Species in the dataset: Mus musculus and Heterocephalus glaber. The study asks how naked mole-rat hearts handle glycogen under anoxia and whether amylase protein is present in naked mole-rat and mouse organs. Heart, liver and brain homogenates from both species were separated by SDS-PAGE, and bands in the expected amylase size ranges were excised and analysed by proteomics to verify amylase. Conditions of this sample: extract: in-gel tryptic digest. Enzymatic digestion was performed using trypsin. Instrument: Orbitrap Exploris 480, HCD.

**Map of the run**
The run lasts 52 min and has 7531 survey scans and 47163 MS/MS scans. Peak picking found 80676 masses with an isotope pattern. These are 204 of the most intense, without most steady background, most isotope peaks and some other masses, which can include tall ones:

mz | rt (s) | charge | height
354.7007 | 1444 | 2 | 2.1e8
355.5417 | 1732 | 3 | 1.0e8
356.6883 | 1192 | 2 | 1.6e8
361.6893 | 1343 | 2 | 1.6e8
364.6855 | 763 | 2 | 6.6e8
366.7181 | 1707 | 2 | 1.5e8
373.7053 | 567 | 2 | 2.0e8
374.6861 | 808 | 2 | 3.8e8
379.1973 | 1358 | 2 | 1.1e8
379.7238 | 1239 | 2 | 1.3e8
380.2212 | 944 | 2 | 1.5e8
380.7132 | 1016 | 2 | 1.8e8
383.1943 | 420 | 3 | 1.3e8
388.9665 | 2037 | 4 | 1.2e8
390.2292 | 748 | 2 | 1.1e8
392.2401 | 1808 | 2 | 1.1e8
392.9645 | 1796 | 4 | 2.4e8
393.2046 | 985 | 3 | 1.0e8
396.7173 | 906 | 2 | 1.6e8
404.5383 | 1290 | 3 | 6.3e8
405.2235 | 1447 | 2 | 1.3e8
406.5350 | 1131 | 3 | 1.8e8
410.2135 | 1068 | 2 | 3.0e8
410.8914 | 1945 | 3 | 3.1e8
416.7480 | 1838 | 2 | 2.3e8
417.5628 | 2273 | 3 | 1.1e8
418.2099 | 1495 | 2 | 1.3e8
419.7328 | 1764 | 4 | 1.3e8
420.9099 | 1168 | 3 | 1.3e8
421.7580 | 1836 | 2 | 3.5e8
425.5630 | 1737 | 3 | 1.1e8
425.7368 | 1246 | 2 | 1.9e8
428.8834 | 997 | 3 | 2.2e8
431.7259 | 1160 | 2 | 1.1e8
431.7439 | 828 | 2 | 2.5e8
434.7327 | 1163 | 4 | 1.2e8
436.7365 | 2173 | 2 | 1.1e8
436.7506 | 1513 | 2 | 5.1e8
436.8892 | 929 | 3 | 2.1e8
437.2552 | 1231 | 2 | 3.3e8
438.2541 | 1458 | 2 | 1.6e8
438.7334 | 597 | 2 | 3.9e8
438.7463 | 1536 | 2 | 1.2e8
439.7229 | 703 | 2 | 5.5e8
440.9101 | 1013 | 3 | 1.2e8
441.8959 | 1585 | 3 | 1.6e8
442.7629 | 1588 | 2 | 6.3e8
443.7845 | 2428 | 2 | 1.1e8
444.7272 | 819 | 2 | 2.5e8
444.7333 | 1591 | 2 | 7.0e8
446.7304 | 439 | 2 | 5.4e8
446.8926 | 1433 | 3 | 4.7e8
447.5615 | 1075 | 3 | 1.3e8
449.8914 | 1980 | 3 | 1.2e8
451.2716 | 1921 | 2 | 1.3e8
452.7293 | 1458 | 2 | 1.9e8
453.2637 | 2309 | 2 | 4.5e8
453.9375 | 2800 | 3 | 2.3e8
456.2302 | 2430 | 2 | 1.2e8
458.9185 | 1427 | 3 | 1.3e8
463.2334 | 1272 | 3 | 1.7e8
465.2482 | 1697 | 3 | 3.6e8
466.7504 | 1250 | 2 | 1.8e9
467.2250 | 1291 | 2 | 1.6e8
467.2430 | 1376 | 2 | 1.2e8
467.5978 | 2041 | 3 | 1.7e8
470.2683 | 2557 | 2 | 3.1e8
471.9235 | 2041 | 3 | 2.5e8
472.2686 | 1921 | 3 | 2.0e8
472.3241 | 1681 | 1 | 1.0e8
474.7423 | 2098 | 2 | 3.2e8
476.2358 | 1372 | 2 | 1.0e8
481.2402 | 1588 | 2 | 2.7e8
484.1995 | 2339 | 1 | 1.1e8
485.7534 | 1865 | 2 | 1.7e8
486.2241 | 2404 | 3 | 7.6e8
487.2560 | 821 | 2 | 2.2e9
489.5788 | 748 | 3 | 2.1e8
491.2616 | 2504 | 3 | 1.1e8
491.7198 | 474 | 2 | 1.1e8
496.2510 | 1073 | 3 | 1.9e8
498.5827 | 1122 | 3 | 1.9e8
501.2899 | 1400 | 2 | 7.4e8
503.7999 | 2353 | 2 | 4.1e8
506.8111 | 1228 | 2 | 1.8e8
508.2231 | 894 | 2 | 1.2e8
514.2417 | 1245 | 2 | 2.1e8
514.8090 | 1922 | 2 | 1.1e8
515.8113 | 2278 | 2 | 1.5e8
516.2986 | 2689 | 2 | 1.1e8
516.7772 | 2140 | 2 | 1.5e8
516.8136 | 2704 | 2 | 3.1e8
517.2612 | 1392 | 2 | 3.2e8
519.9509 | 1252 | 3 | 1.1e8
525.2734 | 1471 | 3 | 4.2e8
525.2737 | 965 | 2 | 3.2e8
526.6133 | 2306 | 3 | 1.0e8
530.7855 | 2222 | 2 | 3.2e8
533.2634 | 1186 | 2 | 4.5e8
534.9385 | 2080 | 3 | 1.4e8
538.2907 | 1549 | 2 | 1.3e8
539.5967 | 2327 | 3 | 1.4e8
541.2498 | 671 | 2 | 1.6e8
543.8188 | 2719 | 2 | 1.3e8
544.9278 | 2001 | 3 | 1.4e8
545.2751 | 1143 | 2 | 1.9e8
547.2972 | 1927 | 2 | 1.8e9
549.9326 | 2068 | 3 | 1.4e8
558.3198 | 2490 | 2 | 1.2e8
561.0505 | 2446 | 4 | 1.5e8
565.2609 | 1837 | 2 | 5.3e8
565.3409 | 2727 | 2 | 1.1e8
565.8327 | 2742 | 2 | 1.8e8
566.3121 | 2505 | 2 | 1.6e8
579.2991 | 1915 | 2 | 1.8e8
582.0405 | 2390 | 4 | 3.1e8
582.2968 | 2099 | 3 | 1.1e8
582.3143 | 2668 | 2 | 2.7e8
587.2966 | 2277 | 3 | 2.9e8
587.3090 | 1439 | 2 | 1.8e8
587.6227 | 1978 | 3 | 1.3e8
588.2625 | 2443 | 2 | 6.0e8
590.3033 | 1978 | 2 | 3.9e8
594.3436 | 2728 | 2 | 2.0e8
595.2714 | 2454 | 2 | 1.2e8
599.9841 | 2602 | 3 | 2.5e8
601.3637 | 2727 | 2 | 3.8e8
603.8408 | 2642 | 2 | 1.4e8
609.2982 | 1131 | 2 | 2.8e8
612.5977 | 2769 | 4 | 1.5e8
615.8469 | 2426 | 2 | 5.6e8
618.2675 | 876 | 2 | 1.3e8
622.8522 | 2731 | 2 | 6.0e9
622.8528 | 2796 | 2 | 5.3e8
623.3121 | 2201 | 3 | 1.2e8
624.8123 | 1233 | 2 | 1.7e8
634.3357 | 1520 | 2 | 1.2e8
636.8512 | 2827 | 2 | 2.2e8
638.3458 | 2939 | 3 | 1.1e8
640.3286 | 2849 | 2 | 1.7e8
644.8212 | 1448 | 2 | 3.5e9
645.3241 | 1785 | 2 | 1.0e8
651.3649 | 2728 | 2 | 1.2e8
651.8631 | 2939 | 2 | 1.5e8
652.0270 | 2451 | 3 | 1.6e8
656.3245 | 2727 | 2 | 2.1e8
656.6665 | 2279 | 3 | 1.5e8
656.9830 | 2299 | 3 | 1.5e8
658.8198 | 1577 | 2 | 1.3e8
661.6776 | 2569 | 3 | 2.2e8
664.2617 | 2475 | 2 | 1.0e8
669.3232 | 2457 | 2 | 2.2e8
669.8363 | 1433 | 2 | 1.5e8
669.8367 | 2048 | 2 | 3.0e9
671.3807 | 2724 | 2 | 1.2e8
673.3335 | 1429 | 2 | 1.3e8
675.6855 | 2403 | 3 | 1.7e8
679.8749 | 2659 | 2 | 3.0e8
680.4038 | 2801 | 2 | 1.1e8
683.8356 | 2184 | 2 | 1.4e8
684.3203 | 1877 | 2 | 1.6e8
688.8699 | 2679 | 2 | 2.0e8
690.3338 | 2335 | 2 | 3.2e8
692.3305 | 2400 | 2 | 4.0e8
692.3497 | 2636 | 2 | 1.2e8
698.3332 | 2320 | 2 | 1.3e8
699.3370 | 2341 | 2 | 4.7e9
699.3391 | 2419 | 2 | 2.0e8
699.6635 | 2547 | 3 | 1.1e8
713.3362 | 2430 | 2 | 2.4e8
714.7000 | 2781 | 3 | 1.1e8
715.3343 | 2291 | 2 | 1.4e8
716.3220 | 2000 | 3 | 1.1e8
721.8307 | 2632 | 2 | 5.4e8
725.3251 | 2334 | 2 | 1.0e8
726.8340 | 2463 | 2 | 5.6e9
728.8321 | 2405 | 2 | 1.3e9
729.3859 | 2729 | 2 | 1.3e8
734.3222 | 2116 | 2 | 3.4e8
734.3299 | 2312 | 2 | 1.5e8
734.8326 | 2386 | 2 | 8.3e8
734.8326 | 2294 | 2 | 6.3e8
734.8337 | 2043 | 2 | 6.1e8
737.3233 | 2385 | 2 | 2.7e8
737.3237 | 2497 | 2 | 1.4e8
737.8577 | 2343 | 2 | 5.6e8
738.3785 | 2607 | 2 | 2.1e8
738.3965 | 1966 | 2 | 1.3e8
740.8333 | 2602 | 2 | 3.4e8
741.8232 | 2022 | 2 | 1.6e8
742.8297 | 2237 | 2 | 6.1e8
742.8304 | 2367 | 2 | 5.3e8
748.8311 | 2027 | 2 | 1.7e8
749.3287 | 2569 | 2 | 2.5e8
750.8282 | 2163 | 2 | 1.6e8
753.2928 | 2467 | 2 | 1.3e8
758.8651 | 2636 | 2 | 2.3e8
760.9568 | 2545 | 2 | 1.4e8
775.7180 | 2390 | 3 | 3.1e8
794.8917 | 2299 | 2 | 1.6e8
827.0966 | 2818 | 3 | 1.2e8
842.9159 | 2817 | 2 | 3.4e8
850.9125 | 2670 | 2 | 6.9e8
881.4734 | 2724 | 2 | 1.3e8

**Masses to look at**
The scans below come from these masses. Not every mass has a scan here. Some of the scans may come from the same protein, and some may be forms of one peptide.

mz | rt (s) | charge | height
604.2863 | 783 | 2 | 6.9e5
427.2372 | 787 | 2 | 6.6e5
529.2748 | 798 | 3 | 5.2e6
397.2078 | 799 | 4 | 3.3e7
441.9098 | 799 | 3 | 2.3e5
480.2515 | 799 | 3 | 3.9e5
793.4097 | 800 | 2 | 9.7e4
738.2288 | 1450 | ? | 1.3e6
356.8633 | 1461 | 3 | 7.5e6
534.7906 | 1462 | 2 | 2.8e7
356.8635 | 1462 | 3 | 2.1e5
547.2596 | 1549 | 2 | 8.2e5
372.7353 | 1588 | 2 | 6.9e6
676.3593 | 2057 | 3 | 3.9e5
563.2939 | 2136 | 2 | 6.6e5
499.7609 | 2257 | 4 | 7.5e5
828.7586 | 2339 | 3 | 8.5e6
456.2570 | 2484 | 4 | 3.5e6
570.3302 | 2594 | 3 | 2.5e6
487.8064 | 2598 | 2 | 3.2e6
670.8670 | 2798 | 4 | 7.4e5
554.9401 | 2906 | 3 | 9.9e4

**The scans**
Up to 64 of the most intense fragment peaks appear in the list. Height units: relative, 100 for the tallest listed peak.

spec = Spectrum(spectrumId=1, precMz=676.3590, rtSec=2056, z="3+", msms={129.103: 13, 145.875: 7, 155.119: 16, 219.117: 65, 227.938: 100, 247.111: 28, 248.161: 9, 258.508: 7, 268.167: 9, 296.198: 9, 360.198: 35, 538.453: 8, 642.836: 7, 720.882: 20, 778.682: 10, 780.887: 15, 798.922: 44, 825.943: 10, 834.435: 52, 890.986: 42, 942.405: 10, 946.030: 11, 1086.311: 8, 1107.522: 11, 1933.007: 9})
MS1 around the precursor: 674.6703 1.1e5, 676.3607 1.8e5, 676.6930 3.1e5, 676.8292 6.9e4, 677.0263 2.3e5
Fragment ions: y2 at 248.161; y11^2 at 642.836; y13^2 at 720.882; y15^2 at 798.922; y16^2 at 834.435; y17^2 at 890.986; b2 at 247.111; b3 at 360.198; y1-18 at 129.103; b3-64 at 296.198; a2 at 219.117
ID: M(ox)VLAGVGVEHDRLVESATK (strong)
From: Mitochondrial-processing peptidase subunit alpha (PMPCA, A0A0P6JVS7, Heterocephalus glaber)

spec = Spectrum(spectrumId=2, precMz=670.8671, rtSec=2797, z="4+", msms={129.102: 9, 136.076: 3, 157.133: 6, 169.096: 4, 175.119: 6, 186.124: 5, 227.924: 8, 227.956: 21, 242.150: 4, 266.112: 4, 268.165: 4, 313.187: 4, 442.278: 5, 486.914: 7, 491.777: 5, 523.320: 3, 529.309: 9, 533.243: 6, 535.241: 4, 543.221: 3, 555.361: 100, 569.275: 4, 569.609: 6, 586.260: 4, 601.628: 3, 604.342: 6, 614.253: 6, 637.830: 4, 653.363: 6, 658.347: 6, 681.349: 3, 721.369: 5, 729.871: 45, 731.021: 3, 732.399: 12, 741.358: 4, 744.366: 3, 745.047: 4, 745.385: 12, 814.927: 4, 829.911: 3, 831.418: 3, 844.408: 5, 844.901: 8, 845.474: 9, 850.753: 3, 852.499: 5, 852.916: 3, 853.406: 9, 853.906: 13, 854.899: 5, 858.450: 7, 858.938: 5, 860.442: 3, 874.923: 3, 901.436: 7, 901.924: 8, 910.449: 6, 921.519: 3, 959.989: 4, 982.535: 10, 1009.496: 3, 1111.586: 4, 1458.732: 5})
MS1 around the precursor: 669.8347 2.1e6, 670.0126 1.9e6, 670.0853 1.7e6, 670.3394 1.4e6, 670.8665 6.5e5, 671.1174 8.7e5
Fragment ions: y1 at 175.119; y6 at 604.342; y7 at 732.399; y8 at 845.474; y9 at 982.535; y9^2 at 491.777; y10 at 1111.586; y11^2 at 637.830; y12^2 at 681.349; y13 at 1458.732; y13^2 at 729.871; y13^3 at 486.914; y15^2 at 814.927; y16^2 at 858.450; y19^3 at 658.347; b2 at 186.124; b10 at 852.499; y13-17^2 at 721.369; b2-17 at 169.096; int AVA at 242.150; int PAV at 268.165; int IQA at 313.187; imm. Y at 136.076
ID: GKPAVAALGSLSGLPSYEHIQAALSSR (very strong)
From: Mitochondrial-processing peptidase subunit alpha (PMPCA, A0A0P6JVS7, Heterocephalus glaber)

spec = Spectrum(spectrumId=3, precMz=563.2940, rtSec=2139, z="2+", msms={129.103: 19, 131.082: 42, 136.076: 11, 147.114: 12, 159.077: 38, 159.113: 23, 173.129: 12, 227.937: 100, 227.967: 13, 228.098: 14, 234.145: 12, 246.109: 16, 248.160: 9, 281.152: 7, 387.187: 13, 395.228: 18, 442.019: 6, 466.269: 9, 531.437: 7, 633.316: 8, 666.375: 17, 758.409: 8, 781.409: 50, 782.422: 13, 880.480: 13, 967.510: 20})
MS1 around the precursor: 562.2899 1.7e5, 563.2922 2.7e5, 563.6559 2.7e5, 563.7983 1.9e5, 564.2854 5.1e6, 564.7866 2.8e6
Fragment ions: y1 at 147.114; y2 at 248.160; y3 at 395.228; y4 at 466.269; y6 at 666.375; y7 at 781.409; y8 at 880.480; y9 at 967.510; b2 at 159.077; b3 at 246.109; y1-18 at 129.103; b3-18 at 228.098; a2 at 131.082; int DSLA at 387.187
ID: SASVDSLAFTK (very strong)
From: Carnitine O-acetyltransferase (Crat, A0AAX6PDB6, Heterocephalus glaber)

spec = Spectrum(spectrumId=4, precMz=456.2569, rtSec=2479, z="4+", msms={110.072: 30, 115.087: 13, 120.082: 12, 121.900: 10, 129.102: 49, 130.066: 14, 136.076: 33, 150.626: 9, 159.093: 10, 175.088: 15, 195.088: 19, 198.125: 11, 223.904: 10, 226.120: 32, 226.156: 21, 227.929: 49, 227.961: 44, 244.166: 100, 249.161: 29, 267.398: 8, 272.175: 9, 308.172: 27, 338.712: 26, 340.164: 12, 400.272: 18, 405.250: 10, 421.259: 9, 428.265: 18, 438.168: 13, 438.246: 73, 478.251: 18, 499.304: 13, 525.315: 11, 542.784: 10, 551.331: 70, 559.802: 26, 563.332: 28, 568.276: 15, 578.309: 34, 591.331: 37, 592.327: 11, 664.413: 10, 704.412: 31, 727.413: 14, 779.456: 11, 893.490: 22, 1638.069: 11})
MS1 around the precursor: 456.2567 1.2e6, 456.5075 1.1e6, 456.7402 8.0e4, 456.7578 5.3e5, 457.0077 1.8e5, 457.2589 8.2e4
Fragment ions: y2 at 244.166; y4 at 438.246; y5 at 551.331; y6 at 664.413; y8 at 893.490; y10^2 at 559.802; b3 at 405.250; b4 at 591.331; b5 at 704.412; y1-18 at 129.102; y2-18 at 226.156; a2 at 249.161; a4 at 563.332; int GH at 195.088; int PQ-28 at 198.125; int PQ at 226.120; int LGH at 308.172; int PQN at 340.164; int LLGH at 421.259; int KWL at 428.265; int PQNDL at 568.276; imm. H at 110.072; imm. Y at 136.076; imm. W at 159.093
ID: LYKWLPQNDLLGHPK (moderate); alternatively LYKWIPQNDLLGHPK (very weak); alternatively IYKWLPQNDLLGHPK (very weak)
These differ only by I and L, which have the same mass.
From: UDP-glucuronosyltransferase (GW7_10115, G5BGC7, Heterocephalus glaber)

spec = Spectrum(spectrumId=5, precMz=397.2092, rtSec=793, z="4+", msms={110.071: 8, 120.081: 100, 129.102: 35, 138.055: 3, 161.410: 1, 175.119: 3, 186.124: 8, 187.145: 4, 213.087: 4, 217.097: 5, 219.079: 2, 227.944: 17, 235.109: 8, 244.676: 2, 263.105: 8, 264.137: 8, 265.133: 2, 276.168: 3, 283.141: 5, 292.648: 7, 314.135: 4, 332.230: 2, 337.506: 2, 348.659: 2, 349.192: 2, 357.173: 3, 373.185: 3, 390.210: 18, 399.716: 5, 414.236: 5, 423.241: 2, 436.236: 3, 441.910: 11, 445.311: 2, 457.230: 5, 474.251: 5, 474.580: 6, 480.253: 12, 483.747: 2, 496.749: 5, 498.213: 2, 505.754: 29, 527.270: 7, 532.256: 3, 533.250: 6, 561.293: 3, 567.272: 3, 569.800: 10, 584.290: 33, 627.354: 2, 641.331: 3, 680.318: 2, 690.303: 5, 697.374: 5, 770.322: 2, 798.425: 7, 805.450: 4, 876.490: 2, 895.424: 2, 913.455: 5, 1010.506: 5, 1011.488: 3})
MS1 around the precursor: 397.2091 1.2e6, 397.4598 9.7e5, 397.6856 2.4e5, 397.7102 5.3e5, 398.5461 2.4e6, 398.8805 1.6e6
Fragment ions: y1 at 175.119; y2 at 276.168; y3 at 390.210; y4 at 527.270; y4^2 at 264.137; y5 at 584.290; y5^2 at 292.648; y6 at 697.374; y6^2 at 349.192; y7 at 798.425; y7^2 at 399.716; y8 at 913.455; y8^2 at 457.230; y9 at 1010.506; y9^2 at 505.754; y9^3 at 337.506; y10^2 at 569.800; y12^3 at 441.910; y13^3 at 480.253; b2 at 263.105; y3-17 at 373.185; y5-17 at 567.272; y9-18^2 at 496.749; y10-17^2 at 561.293; a2 at 235.109; int GK at 186.124; int PD at 213.087; int PDT at 314.135; imm. H at 110.071; imm. F at 120.081
ID: FDGKKPDTLGHNTR (very strong)
From: UDP-glucuronosyltransferase (GW7_10115, G5BGC7, Heterocephalus glaber)

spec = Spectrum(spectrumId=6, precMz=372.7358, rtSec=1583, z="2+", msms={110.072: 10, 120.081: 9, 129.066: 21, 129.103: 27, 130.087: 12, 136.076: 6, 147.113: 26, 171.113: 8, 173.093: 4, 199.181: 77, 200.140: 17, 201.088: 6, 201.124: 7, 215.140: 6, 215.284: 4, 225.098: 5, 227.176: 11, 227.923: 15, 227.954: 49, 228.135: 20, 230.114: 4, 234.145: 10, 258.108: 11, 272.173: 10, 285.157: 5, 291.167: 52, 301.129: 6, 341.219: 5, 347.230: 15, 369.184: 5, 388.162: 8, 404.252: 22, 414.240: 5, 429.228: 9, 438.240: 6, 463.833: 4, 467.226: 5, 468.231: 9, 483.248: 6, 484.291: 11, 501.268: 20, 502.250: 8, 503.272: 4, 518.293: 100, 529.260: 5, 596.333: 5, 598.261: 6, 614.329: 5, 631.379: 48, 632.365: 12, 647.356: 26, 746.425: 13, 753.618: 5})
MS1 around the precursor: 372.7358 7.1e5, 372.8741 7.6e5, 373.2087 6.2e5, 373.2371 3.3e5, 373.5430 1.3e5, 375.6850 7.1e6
Fragment ions: y1 at 147.113; y2 at 234.145; y3 at 291.167; y4 at 404.252; y5 at 518.293; y6 at 631.379; b2 at 227.176; b3 at 341.219; y1-18 at 129.103; y1-17 at 130.087; y5-17 at 501.268; a2 at 199.181; int IN-28 at 200.140; int IN at 228.135; int NIG at 285.157
ID: LINIGSK (strong)
From: UDP-glucuronosyltransferase (GW7_10115, G5BGC7, Heterocephalus glaber)
Probable co-eluting peptide: IGAEVYHSLK (3+, m/z 372.87): b2 at 171.113; y3 at 347.230; y4 at 484.291; y5 at 647.356; y6 at 746.425

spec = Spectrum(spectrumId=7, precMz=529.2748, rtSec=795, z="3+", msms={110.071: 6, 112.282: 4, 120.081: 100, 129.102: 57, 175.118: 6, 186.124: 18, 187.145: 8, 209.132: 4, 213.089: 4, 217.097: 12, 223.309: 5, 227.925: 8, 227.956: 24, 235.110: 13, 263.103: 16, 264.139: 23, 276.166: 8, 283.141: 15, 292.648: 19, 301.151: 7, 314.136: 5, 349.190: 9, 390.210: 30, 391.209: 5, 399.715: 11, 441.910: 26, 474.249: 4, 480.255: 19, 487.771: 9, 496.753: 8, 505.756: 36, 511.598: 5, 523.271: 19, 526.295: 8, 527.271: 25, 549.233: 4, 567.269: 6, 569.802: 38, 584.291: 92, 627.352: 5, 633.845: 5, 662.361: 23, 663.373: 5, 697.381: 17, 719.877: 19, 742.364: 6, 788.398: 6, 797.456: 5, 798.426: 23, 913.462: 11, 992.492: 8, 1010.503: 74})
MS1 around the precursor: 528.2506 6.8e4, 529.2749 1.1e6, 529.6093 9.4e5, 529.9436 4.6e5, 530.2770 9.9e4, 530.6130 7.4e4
Same neutral mass as scan 5, at another charge and at about the same time. Shared peaks include that scan's y7, y7^2, y8, y9, y9^2, y10^2, y12^3 and y13^3.
Fragment ions: y1 at 175.118; y2 at 276.166; y3 at 390.210; y4 at 527.271; y4^2 at 264.139; y5 at 584.291; y5^2 at 292.648; y6 at 697.381; y6^2 at 349.190; y7 at 798.426; y7^2 at 399.715; y8 at 913.462; y9 at 1010.503; y9^2 at 505.756; y10^2 at 569.802; y11^2 at 633.845; y12^2 at 662.361; y12^3 at 441.910; y13^2 at 719.877; y13^3 at 480.255; b2 at 263.103; b7 at 788.398; y5-17 at 567.269; y7-17^2 at 391.209; y9-18 at 992.492; y9-18^2 at 496.753; a2 at 235.110; precursor-18^3 at 523.271; int GK at 186.124; int PD at 213.089; int DGK at 301.151; int PDT at 314.136; imm. H at 110.071; imm. F at 120.081
ID: FDGKKPDTLGHNTR (very strong)
From: UDP-glucuronosyltransferase (GW7_10115, G5BGC7, Heterocephalus glaber)

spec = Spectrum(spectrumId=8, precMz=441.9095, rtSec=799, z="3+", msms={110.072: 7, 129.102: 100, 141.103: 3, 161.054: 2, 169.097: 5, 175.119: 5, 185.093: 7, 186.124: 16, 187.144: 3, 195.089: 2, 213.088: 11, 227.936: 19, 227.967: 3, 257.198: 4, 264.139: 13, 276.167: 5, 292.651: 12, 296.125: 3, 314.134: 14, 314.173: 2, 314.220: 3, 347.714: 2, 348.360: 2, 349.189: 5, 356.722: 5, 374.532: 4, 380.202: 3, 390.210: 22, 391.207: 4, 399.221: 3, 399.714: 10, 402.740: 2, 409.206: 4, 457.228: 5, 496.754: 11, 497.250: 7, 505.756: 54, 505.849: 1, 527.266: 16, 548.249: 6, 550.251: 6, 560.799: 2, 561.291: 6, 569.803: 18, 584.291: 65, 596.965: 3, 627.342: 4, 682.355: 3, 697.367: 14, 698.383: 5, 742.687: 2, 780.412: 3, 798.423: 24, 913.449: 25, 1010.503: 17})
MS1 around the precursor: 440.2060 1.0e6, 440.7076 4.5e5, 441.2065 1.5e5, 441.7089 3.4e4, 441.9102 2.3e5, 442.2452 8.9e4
Relative to scan 7, the neutral mass is about 262.10 Da lighter. The two peak together, so the shorter may have broken off the longer in the ion source. Recurring here: scan 7's y5^2, y6^2, y7, y7^2, y8, y9, y9^2 and y10^2.
Fragment ions: y1 at 175.119; y2 at 276.167; y3 at 390.210; y4 at 527.266; y4^2 at 264.139; y5 at 584.291; y5^2 at 292.651; y6^2 at 349.189; y7 at 798.423; y7^2 at 399.714; y8 at 913.449; y8^2 at 457.228; y9 at 1010.503; y9^2 at 505.756; y10^2 at 569.803; y10^3 at 380.202; b2 at 186.124; b3 at 314.220; b6 at 627.342; b6^2 at 314.173; y9-18^2 at 496.754; y10-18^2 at 560.799; y10-17^2 at 561.291; b2-17 at 169.097; int PD-28 at 185.093; int GH at 195.089; int PD at 213.088; int KK at 257.198; int PDT-18 at 296.125; int PDT at 314.134; imm. H at 110.072
ID: GKKPDTLGHNTR (very strong)
From: UDP-glucuronosyltransferase (GW7_10115, G5BGC7, Heterocephalus glaber)

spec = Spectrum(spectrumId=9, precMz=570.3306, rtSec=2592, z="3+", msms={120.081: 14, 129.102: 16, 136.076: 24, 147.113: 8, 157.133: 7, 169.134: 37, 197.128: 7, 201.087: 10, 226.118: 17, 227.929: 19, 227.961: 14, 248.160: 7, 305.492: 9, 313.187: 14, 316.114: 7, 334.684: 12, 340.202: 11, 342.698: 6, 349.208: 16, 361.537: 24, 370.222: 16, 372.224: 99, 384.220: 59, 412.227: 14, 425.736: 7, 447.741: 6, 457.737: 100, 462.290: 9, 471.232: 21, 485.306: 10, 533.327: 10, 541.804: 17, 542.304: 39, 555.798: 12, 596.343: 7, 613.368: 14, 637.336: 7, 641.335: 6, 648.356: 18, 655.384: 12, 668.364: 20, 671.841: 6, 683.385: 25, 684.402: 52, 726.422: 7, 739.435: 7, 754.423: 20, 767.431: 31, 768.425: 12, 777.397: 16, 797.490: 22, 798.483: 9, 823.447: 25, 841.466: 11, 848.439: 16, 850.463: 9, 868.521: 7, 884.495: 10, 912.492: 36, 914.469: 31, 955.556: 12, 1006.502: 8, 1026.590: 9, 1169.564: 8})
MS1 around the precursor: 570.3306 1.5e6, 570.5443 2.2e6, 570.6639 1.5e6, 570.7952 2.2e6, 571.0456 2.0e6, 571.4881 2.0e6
Fragment ions: y1 at 147.113; y3 at 372.224; y4 at 485.306; y5 at 613.368; y6 at 684.402; y7 at 797.490; y8 at 868.521; y9 at 955.556; y10 at 1026.590; b4 at 471.232; b6 at 683.385; b7 at 754.423; b9 at 912.492; y1-18 at 129.102; y5-17 at 596.343; b8-18 at 823.447; b8-18^2 at 412.227; b9-18^2 at 447.741; a7 at 726.422; a9 at 884.495; int LAQ at 313.187
ID: ERANVIASALAQIPQK (very strong)
From: UDP-glucuronosyltransferase (GW7_10115, G5BGC7, Heterocephalus glaber)

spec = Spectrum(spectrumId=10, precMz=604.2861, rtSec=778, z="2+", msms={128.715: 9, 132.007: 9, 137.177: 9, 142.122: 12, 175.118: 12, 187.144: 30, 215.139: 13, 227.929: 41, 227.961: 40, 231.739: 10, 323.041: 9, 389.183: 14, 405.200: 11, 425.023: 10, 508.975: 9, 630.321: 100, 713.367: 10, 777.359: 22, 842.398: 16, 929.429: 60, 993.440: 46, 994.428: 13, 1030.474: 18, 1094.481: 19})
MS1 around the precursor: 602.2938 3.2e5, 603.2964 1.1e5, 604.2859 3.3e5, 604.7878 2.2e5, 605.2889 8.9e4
Fragment ions: y1 at 175.118; y5 at 630.321; y6 at 777.359; y6^2 at 389.183; y8 at 993.440; y9 at 1094.481; b2 at 215.139; y7-64 at 842.398; y8-64 at 929.429; a2 at 187.144
ID: ITSEM(ox)PQTER (very strong)
From: SAP domain-containing ribonucleoprotein (SARNP, A0A0P6JVM0, Heterocephalus glaber)

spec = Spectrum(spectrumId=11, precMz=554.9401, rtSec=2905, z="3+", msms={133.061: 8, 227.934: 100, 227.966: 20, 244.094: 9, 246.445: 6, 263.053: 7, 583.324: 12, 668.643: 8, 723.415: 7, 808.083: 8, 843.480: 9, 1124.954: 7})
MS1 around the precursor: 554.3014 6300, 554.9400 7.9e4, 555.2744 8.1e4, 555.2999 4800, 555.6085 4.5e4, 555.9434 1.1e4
Fragment ions: y5 at 583.324; y7 at 843.480; b2 at 244.094
ID: DQWENFFIHGITR (strong)
From: UDP-glucuronosyltransferase (GW7_10115, G5BGC7, Heterocephalus glaber)

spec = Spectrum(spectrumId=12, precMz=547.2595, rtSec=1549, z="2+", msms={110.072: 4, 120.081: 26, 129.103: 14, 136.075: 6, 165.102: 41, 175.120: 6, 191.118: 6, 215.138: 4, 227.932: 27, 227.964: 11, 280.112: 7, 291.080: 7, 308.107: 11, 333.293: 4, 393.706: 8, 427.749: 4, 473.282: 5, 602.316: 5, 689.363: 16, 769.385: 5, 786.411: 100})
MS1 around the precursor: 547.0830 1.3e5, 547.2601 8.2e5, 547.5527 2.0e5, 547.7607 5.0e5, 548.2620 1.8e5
Fragment ions: y1 at 175.120; y4 at 473.282; y5 at 602.316; y6 at 689.363; y7 at 786.411; y7^2 at 393.706; b2 at 308.107; y7-17 at 769.385; a2 at 280.112; imm. F at 120.081
ID: FC(cam)PSENIAR (very strong)
From: Mitochondrial-processing peptidase subunit alpha (PMPCA, A0A0P6JVS7, Heterocephalus glaber)

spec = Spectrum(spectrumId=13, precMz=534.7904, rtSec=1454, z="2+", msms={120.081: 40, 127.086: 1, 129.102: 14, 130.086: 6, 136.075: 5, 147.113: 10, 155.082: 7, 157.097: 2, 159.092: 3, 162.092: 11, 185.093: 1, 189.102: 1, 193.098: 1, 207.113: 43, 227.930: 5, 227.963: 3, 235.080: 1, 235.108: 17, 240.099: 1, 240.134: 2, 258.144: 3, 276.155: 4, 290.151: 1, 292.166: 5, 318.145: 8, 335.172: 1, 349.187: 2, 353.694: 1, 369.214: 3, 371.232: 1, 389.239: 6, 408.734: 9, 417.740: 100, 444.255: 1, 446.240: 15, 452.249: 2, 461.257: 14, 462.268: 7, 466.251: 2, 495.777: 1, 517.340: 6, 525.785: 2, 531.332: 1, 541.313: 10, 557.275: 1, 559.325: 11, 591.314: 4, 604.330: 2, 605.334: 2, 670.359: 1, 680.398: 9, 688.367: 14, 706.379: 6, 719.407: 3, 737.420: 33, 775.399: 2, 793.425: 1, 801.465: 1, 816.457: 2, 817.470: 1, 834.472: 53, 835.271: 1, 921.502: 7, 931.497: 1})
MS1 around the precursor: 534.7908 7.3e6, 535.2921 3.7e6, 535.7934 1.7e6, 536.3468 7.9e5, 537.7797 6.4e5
Fragment ions: y1 at 147.113; y2 at 276.155; y3 at 389.239; y4 at 517.340; y5 at 680.398; y6 at 737.420; y6^2 at 369.214; y7 at 834.472; y7^2 at 417.740; y8 at 921.502; y8^2 at 461.257; b2 at 235.108; b7 at 793.425; y1-18 at 129.102; y1-17 at 130.086; y2-18 at 258.144; y3-18 at 371.232; y6-18 at 719.407; y7-18 at 816.457; y7-18^2 at 408.734; y8-18^2 at 452.249; a2 at 207.113; precursor-18^2 at 525.785; int PG-28 at 127.086; int PG at 155.082; int SP-28 at 157.097; int SP at 185.093; int YK at 292.166; int PGY at 318.145; int GYK at 349.187; int PGYK at 446.240; int GYKI at 462.268; int PGYKI at 559.325; int PGYKIE at 688.367; imm. F at 120.081; imm. Y at 136.075
ID: FSPGYKIEK (very strong)
From: UDP-glucuronosyltransferase (GW7_10115, G5BGC7, Heterocephalus glaber)

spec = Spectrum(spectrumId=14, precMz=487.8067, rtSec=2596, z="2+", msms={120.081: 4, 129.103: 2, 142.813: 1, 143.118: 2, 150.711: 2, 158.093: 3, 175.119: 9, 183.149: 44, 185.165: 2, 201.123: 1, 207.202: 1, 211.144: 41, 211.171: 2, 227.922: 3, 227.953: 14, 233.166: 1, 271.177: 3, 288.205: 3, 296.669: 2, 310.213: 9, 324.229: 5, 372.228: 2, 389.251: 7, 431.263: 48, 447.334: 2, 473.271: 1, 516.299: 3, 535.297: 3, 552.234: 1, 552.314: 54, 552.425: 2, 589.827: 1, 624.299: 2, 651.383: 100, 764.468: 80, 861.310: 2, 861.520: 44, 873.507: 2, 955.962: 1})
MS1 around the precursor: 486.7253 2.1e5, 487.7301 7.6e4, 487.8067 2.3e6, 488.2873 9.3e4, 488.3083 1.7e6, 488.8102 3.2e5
Fragment ions: y1 at 175.119; y2 at 288.205; y3 at 389.251; y4 at 552.314; y5 at 651.383; y6 at 764.468; y7 at 861.520; y7^2 at 431.263; b2 at 211.144; b3 at 324.229; y1-17 at 158.093; y2-17 at 271.177; y3-17 at 372.228; a2 at 183.149; int PLV at 310.213
ID: IPLVYTLR (very strong)
From: UDP-glucuronosyltransferase (GW7_10115, G5BGC7, Heterocephalus glaber)

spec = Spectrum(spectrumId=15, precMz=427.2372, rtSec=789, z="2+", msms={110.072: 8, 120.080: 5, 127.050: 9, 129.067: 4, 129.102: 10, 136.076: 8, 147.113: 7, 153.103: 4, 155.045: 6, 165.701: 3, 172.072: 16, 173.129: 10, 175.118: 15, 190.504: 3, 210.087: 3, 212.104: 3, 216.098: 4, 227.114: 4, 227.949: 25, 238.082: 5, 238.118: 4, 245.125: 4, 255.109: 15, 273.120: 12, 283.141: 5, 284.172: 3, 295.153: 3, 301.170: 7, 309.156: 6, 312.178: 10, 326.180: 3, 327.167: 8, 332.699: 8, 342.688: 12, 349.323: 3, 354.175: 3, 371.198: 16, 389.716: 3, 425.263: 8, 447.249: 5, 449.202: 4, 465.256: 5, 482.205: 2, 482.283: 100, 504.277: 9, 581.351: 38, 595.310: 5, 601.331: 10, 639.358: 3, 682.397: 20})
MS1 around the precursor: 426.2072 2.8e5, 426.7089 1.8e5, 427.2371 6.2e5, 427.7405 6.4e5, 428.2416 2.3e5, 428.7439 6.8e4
Fragment ions: y1 at 175.118; y2 at 312.178; y3 at 425.263; y4 at 482.283; y5 at 581.351; y6 at 682.397; b2 at 172.072; b3 at 273.120; y2-17 at 295.153; y4-17 at 465.256; y6-18^2 at 332.699; y7-18^2 at 389.716; b2-17 at 155.045; b3-18 at 255.109; b4-18 at 354.175; a3 at 245.125; int NT at 216.098; imm. H at 110.072
ID: GNTVGLHR (very strong)
From: Mitochondrial-processing peptidase subunit alpha (PMPCA, A0A0P6JVS7, Heterocephalus glaber)

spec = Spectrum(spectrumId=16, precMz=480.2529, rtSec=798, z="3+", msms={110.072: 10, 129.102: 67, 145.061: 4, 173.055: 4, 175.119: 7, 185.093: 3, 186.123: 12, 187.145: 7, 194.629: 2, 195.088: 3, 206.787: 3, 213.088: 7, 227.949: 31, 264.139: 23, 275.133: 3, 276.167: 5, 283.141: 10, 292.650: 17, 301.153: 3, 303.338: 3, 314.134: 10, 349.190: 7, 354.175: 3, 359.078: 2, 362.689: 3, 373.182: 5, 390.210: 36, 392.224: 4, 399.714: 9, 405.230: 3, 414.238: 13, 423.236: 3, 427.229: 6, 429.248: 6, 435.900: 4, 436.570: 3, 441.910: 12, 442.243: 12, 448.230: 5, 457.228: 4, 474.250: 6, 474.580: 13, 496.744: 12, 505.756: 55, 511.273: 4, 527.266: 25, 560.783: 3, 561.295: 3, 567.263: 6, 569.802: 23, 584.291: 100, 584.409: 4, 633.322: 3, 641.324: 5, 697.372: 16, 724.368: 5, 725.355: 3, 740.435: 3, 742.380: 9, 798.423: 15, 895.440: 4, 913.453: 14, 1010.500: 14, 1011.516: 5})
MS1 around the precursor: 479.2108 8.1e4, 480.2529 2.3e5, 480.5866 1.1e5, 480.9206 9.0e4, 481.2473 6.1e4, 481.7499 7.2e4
Compared with scan 8, the neutral mass is about 115.03 Da heavier. The two peak together, so the shorter may have broken off the longer in the ion source. The peaks in common include scan 8's y6^2, y7, y7^2, y8, y8^2, y9, y9^2 and y10^2. Shifted by that mass: that scan's b2 to 301.153 (b3 here), b3 to 429.248 (b4 here), b6 to 742.380 (b7 here).
Fragment ions: y1 at 175.119; y2 at 276.167; y3 at 390.210; y4 at 527.266; y4^2 at 264.139; y5 at 584.291; y5^2 at 292.650; y6 at 697.372; y6^2 at 349.190; y7 at 798.423; y7^2 at 399.714; y8 at 913.453; y8^2 at 457.228; y9 at 1010.500; y9^2 at 505.756; y10^2 at 569.802; y12^3 at 441.910; b2 at 173.055; b3 at 301.153; b4 at 429.248; b6 at 641.324; b7 at 742.380; y3-17 at 373.182; y5-17 at 567.263; y9-18^2 at 496.744; y10-17^2 at 561.295; b3-18 at 283.141; b7-18 at 724.368; b7-17 at 725.355; b7-18^2 at 362.689; b9-17 at 895.440; b9-17^2 at 448.230; a2 at 145.061; precursor-18^3 at 474.250; precursor-17^3 at 474.580; int PD-28 at 185.093; int GK at 186.123; int GH at 195.088; int PD at 213.088; int PDT at 314.134; imm. H at 110.072; y12^3 iso1 at 442.243
ID: DGKKPDTLGHNTR (very strong)
From: UDP-glucuronosyltransferase (GW7_10115, G5BGC7, Heterocephalus glaber)

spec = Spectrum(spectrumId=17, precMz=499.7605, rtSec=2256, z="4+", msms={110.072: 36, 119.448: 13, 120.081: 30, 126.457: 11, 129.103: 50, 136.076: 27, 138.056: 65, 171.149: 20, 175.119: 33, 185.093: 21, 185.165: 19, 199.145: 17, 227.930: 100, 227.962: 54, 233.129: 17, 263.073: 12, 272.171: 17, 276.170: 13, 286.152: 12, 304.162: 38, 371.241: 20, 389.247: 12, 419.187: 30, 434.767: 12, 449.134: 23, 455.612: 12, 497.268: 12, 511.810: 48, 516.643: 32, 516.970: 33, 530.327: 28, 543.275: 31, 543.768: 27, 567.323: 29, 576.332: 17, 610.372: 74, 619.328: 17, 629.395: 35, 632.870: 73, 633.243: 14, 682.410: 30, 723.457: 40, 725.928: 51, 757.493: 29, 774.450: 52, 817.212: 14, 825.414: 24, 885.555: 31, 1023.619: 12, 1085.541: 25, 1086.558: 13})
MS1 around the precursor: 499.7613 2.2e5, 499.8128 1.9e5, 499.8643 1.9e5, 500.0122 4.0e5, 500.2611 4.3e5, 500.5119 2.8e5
Fragment ions: y1 at 175.119; y4 at 530.327; y5 at 629.395; y6 at 757.493; y7 at 885.555; y8^2 at 511.810; y9^2 at 576.332; y10^2 at 632.870; y11^2 at 682.410; y12^2 at 725.928; y13^2 at 774.450; y13^3 at 516.643; b4 at 449.134; y7-17^2 at 434.767; y9-18^2 at 567.323; imm. H at 110.072
ID: AM(ox)DDPSVLEHQKVELLR (very strong)
From: Carnitine O-acetyltransferase (Crat, A0AAX6PDB6, Heterocephalus glaber)

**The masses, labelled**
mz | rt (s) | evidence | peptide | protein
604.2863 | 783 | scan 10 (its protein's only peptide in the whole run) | ITSEM(ox)PQTER | SARNP (rests on one peptide)
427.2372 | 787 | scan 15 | GNTVGLHR | PMPCA
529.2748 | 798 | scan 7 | FDGKKPDTLGHNTR | UDP-glucuronosyltransferase (G5BGC7)
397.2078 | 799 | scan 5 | FDGKKPDTLGHNTR | UDP-glucuronosyltransferase (G5BGC7)
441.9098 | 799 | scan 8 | GKKPDTLGHNTR | UDP-glucuronosyltransferase (G5BGC7)
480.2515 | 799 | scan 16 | DGKKPDTLGHNTR | UDP-glucuronosyltransferase (G5BGC7)
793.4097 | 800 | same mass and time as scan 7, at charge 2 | FDGKKPDTLGHNTR | UDP-glucuronosyltransferase (G5BGC7)
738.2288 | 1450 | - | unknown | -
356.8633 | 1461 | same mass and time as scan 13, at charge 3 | FSPGYKIEK | UDP-glucuronosyltransferase (G5BGC7)
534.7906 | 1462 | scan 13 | FSPGYKIEK | UDP-glucuronosyltransferase (G5BGC7)
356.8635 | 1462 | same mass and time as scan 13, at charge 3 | FSPGYKIEK | UDP-glucuronosyltransferase (G5BGC7)
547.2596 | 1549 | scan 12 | FC(cam)PSENIAR | PMPCA
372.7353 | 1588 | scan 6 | LINIGSK | UDP-glucuronosyltransferase (G5BGC7)
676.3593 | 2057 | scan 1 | M(ox)VLAGVGVEHDRLVESATK | PMPCA
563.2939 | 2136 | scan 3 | SASVDSLAFTK | Crat
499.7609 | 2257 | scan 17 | AM(ox)DDPSVLEHQKVELLR | Crat
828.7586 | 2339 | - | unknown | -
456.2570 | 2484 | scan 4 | LYKWLPQNDLLGHPK (I or L uncertain) | UDP-glucuronosyltransferase (G5BGC7)
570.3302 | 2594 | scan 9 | ERANVIASALAQIPQK | UDP-glucuronosyltransferase (G5BGC7)
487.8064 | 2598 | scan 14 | IPLVYTLR | UDP-glucuronosyltransferase (G5BGC7)
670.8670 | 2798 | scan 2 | GKPAVAALGSLSGLPSYEHIQAALSSR | PMPCA
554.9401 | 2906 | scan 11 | DQWENFFIHGITR | UDP-glucuronosyltransferase (G5BGC7)

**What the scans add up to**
- Scans 1, 2, 12 and 15: 4 peptides of Mitochondrial-processing peptidase subunit alpha (PMPCA, A0A0P6JVS7, Heterocephalus glaber). These scans cover residues 215-231, 250-268 and 486-512 of its 524 residues.
- Scans 3 and 17: 2 peptides of Carnitine O-acetyltransferase (Crat, A0AAX6PDB6, Heterocephalus glaber). These scans cover residues 526-553 of its 682 residues.
- Scans 4, 5, 6, 7, 8, 9, 11, 13, 14 and 16: 9 peptides of UDP-glucuronosyltransferase (GW7_10115, G5BGC7, Heterocephalus glaber). These scans cover residues 84-103, 167-183, 320-335 and 340-368 of its 530 residues.